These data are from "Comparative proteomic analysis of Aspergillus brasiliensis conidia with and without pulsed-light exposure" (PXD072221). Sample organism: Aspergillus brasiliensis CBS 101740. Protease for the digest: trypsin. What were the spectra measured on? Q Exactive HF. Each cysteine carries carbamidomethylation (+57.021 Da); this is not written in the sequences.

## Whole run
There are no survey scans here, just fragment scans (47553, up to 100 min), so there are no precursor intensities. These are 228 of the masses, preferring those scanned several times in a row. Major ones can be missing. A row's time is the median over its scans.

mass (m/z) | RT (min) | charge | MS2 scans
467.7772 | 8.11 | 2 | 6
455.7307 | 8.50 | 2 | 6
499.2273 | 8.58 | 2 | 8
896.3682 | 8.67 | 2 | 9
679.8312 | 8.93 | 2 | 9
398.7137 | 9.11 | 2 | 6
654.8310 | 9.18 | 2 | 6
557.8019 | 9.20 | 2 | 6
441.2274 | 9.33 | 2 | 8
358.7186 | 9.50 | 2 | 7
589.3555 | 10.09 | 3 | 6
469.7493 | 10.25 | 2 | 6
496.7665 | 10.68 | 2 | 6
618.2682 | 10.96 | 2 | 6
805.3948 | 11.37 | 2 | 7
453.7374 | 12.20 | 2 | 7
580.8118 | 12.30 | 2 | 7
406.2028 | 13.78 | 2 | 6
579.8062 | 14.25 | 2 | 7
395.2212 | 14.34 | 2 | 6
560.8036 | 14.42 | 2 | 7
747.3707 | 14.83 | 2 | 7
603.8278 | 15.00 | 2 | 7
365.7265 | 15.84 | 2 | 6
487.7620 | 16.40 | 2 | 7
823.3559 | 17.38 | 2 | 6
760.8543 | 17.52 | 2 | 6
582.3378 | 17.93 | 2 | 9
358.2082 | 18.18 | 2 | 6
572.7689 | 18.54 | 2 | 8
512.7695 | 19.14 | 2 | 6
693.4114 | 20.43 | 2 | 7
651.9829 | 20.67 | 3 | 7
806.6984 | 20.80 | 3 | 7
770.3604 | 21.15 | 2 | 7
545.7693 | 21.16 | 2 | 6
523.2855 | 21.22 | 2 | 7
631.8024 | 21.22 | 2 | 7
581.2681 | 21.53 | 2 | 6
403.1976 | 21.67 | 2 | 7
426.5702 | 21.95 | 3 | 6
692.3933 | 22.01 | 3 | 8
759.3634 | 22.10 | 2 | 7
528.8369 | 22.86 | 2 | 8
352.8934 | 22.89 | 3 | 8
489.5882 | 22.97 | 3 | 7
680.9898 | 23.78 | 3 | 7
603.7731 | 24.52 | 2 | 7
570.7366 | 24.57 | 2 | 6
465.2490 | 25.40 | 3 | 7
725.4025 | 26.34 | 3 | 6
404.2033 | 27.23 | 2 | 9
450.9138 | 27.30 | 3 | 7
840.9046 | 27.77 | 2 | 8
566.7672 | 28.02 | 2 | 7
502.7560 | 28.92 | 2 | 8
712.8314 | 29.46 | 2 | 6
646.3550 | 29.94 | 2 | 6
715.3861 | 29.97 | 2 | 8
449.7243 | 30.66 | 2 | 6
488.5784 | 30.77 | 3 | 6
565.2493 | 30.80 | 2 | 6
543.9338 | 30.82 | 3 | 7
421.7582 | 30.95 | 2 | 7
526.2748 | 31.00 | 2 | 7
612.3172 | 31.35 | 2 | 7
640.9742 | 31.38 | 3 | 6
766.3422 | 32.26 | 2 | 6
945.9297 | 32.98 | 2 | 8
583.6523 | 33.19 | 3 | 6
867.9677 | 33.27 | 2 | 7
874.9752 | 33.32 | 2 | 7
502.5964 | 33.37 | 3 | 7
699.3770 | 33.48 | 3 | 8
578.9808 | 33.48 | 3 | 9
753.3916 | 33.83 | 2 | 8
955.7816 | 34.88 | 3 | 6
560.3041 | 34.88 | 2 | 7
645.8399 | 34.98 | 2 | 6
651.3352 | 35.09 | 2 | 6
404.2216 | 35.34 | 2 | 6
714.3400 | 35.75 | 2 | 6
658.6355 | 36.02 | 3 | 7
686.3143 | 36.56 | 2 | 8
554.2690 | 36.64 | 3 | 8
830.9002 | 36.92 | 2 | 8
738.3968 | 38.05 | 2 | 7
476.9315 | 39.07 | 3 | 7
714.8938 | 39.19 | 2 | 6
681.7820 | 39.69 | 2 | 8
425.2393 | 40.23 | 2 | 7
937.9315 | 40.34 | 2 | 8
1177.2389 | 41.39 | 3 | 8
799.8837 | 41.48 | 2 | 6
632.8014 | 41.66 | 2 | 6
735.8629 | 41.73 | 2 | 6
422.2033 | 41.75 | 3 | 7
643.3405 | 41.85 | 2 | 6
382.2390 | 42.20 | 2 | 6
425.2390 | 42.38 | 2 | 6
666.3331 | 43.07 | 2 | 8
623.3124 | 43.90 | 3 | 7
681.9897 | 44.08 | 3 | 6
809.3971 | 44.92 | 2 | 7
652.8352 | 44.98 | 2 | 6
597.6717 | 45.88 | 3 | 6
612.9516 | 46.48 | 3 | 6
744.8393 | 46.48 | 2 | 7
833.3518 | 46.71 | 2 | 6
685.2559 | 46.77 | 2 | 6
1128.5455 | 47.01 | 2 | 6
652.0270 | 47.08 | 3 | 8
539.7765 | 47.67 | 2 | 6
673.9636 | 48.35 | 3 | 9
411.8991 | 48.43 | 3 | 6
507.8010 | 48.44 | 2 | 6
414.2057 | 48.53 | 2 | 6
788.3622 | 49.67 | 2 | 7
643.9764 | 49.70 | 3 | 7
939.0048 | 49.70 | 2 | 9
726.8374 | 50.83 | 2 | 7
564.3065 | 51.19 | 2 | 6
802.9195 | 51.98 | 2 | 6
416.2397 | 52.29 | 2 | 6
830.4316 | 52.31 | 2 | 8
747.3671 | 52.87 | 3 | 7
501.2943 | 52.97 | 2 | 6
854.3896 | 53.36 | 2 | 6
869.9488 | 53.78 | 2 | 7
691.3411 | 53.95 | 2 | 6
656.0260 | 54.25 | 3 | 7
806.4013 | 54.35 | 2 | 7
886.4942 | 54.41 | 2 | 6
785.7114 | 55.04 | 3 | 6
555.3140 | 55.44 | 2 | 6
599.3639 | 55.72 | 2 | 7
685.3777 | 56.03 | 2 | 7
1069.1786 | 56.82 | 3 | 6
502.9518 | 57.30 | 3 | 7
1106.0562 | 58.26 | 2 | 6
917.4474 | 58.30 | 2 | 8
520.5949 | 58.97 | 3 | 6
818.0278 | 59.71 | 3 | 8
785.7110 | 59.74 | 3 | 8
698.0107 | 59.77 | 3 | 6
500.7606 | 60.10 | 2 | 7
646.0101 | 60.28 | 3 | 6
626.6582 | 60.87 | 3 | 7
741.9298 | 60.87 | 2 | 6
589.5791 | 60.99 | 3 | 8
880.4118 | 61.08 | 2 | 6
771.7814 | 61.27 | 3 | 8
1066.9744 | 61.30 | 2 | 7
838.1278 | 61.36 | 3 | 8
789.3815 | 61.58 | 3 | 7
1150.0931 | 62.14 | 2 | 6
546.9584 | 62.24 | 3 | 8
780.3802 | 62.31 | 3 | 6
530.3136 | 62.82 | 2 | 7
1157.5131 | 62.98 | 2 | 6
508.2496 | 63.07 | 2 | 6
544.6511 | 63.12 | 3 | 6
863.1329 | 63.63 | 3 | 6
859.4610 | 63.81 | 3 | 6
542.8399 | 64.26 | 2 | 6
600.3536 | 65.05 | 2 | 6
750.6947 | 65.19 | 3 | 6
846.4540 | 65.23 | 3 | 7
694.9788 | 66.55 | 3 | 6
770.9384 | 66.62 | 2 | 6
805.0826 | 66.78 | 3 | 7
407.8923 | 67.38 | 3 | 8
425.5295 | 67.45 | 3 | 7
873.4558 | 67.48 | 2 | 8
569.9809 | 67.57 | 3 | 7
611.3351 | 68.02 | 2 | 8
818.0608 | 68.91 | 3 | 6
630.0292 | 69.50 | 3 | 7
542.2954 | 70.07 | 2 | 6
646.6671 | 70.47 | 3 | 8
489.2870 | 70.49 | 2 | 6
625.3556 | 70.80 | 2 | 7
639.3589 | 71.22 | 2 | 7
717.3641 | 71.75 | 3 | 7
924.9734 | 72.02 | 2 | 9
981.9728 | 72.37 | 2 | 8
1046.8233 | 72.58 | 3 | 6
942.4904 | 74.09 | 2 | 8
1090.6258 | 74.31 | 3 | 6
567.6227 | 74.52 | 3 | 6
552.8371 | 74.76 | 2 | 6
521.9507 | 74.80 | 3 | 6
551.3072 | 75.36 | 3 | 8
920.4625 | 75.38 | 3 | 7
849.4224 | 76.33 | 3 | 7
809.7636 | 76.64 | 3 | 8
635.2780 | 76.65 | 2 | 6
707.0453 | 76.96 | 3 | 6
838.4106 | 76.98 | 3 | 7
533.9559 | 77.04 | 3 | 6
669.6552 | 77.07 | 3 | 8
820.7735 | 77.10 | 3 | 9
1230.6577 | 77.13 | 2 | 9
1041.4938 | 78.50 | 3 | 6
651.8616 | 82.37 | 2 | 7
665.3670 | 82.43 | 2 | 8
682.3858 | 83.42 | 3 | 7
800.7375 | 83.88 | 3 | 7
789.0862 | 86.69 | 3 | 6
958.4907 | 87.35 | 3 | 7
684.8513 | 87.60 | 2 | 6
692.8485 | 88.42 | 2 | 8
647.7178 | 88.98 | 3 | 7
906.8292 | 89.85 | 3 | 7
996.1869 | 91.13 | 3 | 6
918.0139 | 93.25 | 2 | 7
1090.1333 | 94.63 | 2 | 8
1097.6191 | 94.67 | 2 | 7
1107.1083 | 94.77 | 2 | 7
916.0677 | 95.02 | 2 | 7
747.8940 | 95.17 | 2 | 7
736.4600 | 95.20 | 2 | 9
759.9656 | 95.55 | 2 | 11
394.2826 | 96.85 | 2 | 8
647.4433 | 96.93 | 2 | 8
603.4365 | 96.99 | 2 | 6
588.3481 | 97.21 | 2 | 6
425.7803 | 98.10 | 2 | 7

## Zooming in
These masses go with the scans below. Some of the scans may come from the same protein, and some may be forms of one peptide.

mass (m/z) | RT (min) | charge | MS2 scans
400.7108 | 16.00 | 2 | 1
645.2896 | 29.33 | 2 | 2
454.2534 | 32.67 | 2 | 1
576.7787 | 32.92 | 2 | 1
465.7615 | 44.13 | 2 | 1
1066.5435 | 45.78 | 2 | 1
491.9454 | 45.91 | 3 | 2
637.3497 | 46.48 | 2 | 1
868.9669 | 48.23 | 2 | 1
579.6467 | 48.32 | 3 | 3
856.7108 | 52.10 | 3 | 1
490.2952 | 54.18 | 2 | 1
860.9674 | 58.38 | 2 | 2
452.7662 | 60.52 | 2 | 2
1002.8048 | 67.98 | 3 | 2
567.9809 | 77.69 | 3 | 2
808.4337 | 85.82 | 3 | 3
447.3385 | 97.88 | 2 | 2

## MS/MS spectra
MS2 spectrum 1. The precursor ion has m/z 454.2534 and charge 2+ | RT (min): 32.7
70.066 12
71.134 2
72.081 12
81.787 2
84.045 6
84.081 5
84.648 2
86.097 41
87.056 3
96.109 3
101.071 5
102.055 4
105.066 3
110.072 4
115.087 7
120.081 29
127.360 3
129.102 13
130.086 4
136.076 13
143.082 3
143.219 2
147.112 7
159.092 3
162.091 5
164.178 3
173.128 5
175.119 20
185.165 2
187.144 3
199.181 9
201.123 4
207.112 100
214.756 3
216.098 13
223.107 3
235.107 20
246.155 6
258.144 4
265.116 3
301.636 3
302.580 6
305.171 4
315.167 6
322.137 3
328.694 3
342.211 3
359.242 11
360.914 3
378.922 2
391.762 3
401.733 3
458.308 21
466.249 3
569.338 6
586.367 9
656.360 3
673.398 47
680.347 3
Rank 1: SFSQVLAR (0.99)
Peak assignments:
175.119 y1
246.155 y2
359.242 y3
458.308 y4
586.367 y5
673.398 y6
235.107 b2
322.137 b3
342.211 y3-NH3
569.338 y5-NH3
401.733 y7-H2O++
207.112 a2
216.098 int SQ
315.167 int SQV
72.081 imm. V
84.045 imm. Q-NH3
86.097 imm. L/I
101.071 imm. Q
120.081 imm. F

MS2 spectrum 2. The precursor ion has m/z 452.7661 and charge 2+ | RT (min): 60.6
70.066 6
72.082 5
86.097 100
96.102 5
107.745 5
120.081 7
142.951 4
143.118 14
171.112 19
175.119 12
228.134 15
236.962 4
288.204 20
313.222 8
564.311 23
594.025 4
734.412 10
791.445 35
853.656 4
Rank 1: LGGLFELR (0.99)
Peak assignments:
175.119 y1
288.204 y2
564.311 y4
734.412 y6
791.445 y7
171.112 b2
228.134 b3
143.118 a2
86.097 imm. L/I
120.081 imm. F

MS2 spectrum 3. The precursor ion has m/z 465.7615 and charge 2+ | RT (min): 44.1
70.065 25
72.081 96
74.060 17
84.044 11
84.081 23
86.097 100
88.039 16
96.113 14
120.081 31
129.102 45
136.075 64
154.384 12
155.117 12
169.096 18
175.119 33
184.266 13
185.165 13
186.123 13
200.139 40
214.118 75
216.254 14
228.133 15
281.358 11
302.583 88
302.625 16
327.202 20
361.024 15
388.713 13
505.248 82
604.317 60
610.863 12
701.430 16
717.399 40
Rank 1: VNLVGSWR (0.98)
Peak assignments:
175.119 y1
505.248 y4
604.317 y5
717.399 y6
214.118 b2
327.202 b3
186.123 a2
200.139 int NL-CO
228.133 int NL
72.081 imm. V
86.097 imm. L/I

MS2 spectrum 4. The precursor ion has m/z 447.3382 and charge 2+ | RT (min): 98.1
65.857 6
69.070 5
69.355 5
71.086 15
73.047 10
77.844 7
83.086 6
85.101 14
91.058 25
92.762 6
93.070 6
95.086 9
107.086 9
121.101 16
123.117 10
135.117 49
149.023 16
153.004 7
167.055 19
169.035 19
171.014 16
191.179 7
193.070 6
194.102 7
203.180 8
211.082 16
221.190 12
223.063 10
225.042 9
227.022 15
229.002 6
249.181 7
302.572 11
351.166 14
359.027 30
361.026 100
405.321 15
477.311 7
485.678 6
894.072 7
Rank 1: unknown

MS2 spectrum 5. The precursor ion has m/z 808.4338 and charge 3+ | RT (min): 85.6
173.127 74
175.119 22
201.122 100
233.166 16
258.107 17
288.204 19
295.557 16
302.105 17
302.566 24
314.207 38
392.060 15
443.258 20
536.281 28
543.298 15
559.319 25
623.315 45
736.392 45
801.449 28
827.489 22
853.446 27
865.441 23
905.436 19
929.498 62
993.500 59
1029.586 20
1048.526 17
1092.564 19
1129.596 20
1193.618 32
Rank 1: TVLFVGDGSLQLTVQELSTM[Oxidation]IR (0.99)
Peak assignments:
175.119 y1
288.204 y2
536.281 y4
623.315 y5
736.392 y6
865.441 y7
993.500 y8
1092.564 y9
1193.618 y10
201.122 b2
314.207 b3
559.319 y5-CH4SO
929.498 y8-CH4SO
443.258 b4-H2O
173.127 a2
258.107 int QE

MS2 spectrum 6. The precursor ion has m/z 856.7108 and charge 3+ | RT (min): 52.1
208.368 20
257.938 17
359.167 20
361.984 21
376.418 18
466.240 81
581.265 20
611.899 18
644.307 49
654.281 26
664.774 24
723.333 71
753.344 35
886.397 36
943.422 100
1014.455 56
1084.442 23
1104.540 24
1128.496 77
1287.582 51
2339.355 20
Rank 1: CGLHWVGNCNELNAGYAADGYAR (0.90)
Peak assignments:
466.240 y4
581.265 y5
723.333 y7
886.397 y8
943.422 y9
1014.455 y10
1128.496 y11
654.281 b5
753.344 b6
1084.442 b9

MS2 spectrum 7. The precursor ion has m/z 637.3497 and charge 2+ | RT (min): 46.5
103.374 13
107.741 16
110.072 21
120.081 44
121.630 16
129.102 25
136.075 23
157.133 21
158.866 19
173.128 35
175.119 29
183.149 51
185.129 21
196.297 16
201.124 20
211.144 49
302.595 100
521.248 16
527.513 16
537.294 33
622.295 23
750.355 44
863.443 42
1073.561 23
Rank 1: TVPLIQTMQSR (0.99)
Peak assignments:
175.119 y1
521.248 y4
622.295 y5
750.355 y6
863.443 y7
1073.561 y9
537.294 y9++
201.124 b2
173.128 a2

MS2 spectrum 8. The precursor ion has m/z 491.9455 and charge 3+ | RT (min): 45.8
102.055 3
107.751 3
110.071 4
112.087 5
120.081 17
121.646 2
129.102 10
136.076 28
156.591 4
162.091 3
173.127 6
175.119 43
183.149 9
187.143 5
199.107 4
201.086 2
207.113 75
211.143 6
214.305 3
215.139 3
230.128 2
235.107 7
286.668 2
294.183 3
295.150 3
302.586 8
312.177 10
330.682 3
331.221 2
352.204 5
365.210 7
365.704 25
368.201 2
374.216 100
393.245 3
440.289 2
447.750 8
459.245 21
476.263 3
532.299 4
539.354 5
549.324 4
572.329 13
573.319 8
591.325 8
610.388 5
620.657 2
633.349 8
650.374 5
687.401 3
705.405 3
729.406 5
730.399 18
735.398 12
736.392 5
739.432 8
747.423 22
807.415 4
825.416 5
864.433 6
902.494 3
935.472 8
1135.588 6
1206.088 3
Rank 1: KPITVAEYLFHR (0.99)
Peak assignments:
175.119 y1
312.177 y2
156.591 y2++
459.245 y3
230.128 y3++
572.329 y4
286.668 y4++
735.398 y5
368.201 y5++
864.433 y6
935.472 y7
1135.588 y9
440.289 b4
539.354 b5
610.388 b6
739.432 b7
902.494 b8
295.150 y2-NH3
573.319 b10-NH3++
102.055 imm. E
110.071 imm. H
112.087 imm. R-NH3
120.081 imm. F
136.076 imm. Y

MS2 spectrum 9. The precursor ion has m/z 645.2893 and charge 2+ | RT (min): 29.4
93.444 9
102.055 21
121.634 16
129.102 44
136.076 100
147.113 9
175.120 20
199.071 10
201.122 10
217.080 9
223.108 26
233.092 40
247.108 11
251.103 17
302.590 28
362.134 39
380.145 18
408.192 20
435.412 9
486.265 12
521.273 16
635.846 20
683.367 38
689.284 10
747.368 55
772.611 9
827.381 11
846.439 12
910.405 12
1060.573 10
Rank 1: YSEYPEINM[Oxidation]K (0.99)
Peak assignments:
147.113 y1
408.192 y3
521.273 y4
747.368 y6
251.103 b2
380.145 b3
129.102 y1-H2O
683.367 y6-CH4SO
846.439 y7-CH4SO
233.092 b2-H2O
362.134 b3-H2O
223.108 a2
199.071 int SE-H2O
217.080 int SE
102.055 imm. E
136.076 imm. Y

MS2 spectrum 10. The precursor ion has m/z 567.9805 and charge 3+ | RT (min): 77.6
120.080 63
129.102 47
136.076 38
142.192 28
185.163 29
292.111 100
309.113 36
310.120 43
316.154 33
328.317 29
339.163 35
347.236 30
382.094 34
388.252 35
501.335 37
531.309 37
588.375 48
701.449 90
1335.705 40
Rank 1: EQVESSDLILSIGAIK (0.90)
Peak assignments:
388.252 y4
501.335 y5
588.375 y6
701.449 y7
129.102 y1-H2O
339.163 b3-H2O

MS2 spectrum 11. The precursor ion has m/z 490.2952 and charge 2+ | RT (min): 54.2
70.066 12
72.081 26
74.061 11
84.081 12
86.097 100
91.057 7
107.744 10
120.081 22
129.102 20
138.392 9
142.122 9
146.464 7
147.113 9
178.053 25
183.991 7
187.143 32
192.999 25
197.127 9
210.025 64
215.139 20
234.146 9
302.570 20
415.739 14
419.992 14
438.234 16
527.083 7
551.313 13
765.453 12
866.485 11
Rank 1: ITTLLGFSK (0.99)
Peak assignments:
147.113 y1
234.146 y2
438.234 y4
551.313 y5
765.453 y7
866.485 y8
215.139 b2
129.102 y1-H2O
197.127 b2-H2O
187.143 a2
74.061 imm. T
84.081 imm. K-NH3
86.097 imm. L/I
120.081 imm. F

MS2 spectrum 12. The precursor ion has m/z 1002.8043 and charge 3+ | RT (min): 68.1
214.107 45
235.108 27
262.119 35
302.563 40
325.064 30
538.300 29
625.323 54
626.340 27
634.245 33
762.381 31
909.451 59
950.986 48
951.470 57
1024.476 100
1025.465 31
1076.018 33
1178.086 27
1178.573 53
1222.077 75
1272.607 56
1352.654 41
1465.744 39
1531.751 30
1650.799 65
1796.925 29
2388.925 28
Rank 1: SDFNTSGFSYHIGQLNTIDFHSTYVR (0.90)
Peak assignments:
538.300 y4
625.323 y5
762.381 y6
909.451 y7
1024.476 y8
1352.654 y11
1465.744 y12
1650.799 y14
950.986 y16++
1076.018 y18++
1178.086 y20++
634.245 b6-H2O
235.108 int FS
262.119 int FN

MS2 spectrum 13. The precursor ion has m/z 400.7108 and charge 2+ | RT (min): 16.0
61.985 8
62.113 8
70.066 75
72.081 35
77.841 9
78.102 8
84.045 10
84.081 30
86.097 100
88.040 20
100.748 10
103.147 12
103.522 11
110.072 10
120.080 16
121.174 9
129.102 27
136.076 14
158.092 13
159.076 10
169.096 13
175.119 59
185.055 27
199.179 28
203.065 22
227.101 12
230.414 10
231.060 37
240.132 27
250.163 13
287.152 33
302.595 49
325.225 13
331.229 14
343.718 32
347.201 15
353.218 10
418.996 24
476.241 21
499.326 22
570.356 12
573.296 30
Rank 1: DDAPAALK (0.85)
Peak assignments:
331.229 y3
499.326 y5
250.163 y5++
570.356 y6
231.060 b2
129.102 y1-H2O
88.040 a1
203.065 a2
240.132 int APA
353.218 int PAAL
70.066 imm. P
84.081 imm. K-NH3
86.097 imm. L/I

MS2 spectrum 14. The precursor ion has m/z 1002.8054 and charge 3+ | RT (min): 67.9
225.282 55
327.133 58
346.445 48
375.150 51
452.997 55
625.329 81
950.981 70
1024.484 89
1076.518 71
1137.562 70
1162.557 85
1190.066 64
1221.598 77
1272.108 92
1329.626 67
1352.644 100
Same precursor as scan 12 and at about the same time. Recurring here: that scan's y5, y8, y11 and y16++.
Rank 1: SDFNTSGFSYHIGQLNTIDFHSTYVR (0.90)
Peak assignments:
625.329 y5
1024.484 y8
1137.562 y9
1352.644 y11
950.981 y16++
1221.598 y21++
1272.108 y22++

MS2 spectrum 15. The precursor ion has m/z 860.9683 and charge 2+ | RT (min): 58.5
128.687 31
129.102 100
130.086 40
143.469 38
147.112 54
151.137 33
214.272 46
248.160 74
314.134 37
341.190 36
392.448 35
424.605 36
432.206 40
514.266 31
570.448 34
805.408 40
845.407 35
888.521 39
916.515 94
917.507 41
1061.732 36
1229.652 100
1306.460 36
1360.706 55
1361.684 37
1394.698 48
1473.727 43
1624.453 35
Rank 1: SRPVYISLPTDMITK (0.90)
Peak assignments:
147.112 y1
248.160 y2
805.408 y7
341.190 b3
916.515 b8
1229.652 b11
1360.706 b12
129.102 y1-H2O
130.086 y1-NH3
314.134 int PTD

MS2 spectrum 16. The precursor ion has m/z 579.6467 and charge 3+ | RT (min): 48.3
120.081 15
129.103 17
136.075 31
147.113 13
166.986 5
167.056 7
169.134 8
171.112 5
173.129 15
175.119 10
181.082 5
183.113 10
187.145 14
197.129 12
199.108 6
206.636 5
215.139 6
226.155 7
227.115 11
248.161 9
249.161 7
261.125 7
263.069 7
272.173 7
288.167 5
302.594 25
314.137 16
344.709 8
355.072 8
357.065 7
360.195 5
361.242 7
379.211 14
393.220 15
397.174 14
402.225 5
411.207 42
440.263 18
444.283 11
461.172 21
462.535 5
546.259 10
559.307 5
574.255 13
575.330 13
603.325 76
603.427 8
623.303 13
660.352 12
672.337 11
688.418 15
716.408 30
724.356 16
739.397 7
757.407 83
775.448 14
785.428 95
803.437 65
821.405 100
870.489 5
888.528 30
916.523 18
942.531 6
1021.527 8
Relative to scan 15, this peptide measures about 16.00 Da heavier. Recurring here: scan 15's b8, y1 and y2. Moved by the same mass: scan 15's y7 to 821.405.
Rank 1: SRPVYISLPTDM[Oxidation]ITK (0.99)
Peak assignments:
147.113 y1
248.161 y2
361.242 y3
623.303 y5
724.356 y6
821.405 y7
411.207 y7++
1021.527 y9
440.263 b4
603.325 b5
716.408 b6
803.437 b7
402.225 b7++
916.523 b8
129.103 y1-H2O
444.283 y4-CH4SO
559.307 y5-CH4SO
660.352 y6-CH4SO
757.407 y7-CH4SO
379.211 y7-CH4SO++
870.489 y8-CH4SO
227.115 b2-NH3
785.428 b7-H2O
393.220 b7-H2O++
575.330 a5
688.418 a6
775.448 a7
888.528 a8
169.134 int PV-CO
171.112 int PT-CO
187.145 int IT-CO
197.129 int PV
199.108 int PT
215.139 int IT
261.125 int M[Oxidation]I
263.069 int DM[Oxidation]
314.137 int PTD
461.172 int PTDM[Oxidation]
574.255 int PTDM[Oxidation]I
136.075 imm. Y

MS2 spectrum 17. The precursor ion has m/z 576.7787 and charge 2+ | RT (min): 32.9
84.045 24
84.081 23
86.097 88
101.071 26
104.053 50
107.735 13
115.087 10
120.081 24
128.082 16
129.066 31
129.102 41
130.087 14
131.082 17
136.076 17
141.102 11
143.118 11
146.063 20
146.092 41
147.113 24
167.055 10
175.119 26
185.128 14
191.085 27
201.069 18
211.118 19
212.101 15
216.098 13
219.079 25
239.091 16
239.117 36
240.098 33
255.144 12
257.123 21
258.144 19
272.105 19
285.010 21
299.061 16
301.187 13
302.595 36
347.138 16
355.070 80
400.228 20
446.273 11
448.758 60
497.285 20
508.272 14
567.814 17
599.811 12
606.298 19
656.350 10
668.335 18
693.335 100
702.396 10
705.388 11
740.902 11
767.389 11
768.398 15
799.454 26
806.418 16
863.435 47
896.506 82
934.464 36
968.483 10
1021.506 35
Rank 1: MSAGISCTLGR (0.99)
Peak assignments:
175.119 y1
446.273 y4
606.298 y5
693.335 y6
806.418 y7
863.435 y8
934.464 y9
1021.506 y10
219.079 b2
347.138 b4
201.069 b2-H2O
272.105 b3-H2O
191.085 a2
216.098 int SAG
258.144 int GIS
86.097 imm. L/I
104.053 imm. M

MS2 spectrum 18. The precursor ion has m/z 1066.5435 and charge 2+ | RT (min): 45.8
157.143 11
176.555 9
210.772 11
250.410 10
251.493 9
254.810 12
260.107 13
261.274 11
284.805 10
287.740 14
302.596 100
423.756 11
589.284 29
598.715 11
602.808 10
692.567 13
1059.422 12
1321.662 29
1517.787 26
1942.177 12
Rank 1: MGAVNAAPVPHLSNALPESEK (0.60)
Peak assignments:
589.284 y5
1321.662 y12
1517.787 y14
260.107 b3

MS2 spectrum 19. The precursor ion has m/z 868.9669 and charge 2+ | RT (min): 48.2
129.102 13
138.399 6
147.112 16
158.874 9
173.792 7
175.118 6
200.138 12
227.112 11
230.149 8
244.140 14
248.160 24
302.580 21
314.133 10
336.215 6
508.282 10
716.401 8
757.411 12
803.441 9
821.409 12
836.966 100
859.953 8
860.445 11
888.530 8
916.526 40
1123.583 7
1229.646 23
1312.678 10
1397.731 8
The same neutral mass as scan 16, at another charge and at about the same time. Shared peaks include scan 16's b6, b7, b8, y1, y2 and y7.
Rank 1: SRPVYISLPTDM[Oxidation]ITK (0.99)
Peak assignments:
147.112 y1
248.160 y2
508.282 y4
821.409 y7
244.140 b2
716.401 b6
803.441 b7
916.526 b8
1229.646 b11
129.102 y1-H2O
230.149 y2-H2O
757.411 y7-CH4SO
227.112 b2-NH3
888.530 a8
836.966 prec-CH4SO++
859.953 prec-H2O++
860.445 prec-NH3++
314.133 int PTD

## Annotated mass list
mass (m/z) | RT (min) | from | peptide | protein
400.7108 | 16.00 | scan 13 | DDAPAALK | Pyruvate decarboxylase (A0A1L9UWP5)
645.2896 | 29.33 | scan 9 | YSEYPEINM[Oxidation]K | Pyruvate decarboxylase (A0A1L9UWP5)
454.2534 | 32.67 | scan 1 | SFSQVLAR | NIPSNAP domain-containing protein (A0A1L9V348)
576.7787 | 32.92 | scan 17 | MSAGISCTLGR | Pyruvate decarboxylase (A0A1L9UWP5)
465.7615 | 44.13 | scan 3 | VNLVGSWR | NIPSNAP domain-containing protein (A0A1L9V348)
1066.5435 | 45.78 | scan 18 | MGAVNAAPVPHLSNALPESEK (uncertain) | Pyruvate decarboxylase (A0A1L9UWP5), if the peptide is right
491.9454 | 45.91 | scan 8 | KPITVAEYLFHR | Pyruvate decarboxylase (A0A1L9UWP5)
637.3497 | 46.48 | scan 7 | TVPLIQTMQSR | NIPSNAP domain-containing protein (A0A1L9V348)
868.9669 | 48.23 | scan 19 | SRPVYISLPTDM[Oxidation]ITK | Pyruvate decarboxylase (A0A1L9UWP5)
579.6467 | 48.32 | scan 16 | SRPVYISLPTDM[Oxidation]ITK | Pyruvate decarboxylase (A0A1L9UWP5)
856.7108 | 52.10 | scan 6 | CGLHWVGNCNELNAGYAADGYAR | Pyruvate decarboxylase (A0A1L9UWP5)
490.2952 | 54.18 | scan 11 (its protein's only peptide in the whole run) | ITTLLGFSK | Phenol acid carboxylase (A0A1L9U8G7) (rests on one peptide)
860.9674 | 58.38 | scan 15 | SRPVYISLPTDMITK | Pyruvate decarboxylase (A0A1L9UWP5)
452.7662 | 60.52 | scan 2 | LGGLFELR | NIPSNAP domain-containing protein (A0A1L9V348)
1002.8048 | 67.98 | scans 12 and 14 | SDFNTSGFSYHIGQLNTIDFHSTYVR | Pyruvate decarboxylase (A0A1L9UWP5)
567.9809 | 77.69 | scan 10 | EQVESSDLILSIGAIK | Pyruvate decarboxylase (A0A1L9UWP5)
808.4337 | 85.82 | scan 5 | TVLFVGDGSLQLTVQELSTM[Oxidation]IR | Pyruvate decarboxylase (A0A1L9UWP5)
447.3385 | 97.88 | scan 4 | unknown | -

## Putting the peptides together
- Scans 1, 2, 3 and 7: 4 peptides of NIPSNAP domain-containing protein (ASPBRDRAFT_51015, A0A1L9V348). These scans cover residues 163-170, 209-216, 283-290 and 365-375 of its 386 residues.
- Scans 5, 6, 8, 9, 10, 12, 13, 14, 15, 16, 17 and 19: 9 peptides of Pyruvate decarboxylase (ASPBRDRAFT_116396, A0A1L9UWP5). These scans cover residues 12-23, 50-72, 137-147, 169-183, 283-324, 327-336, 445-466 and 551-558 of its 569 residues. Scan 18 may belong here too.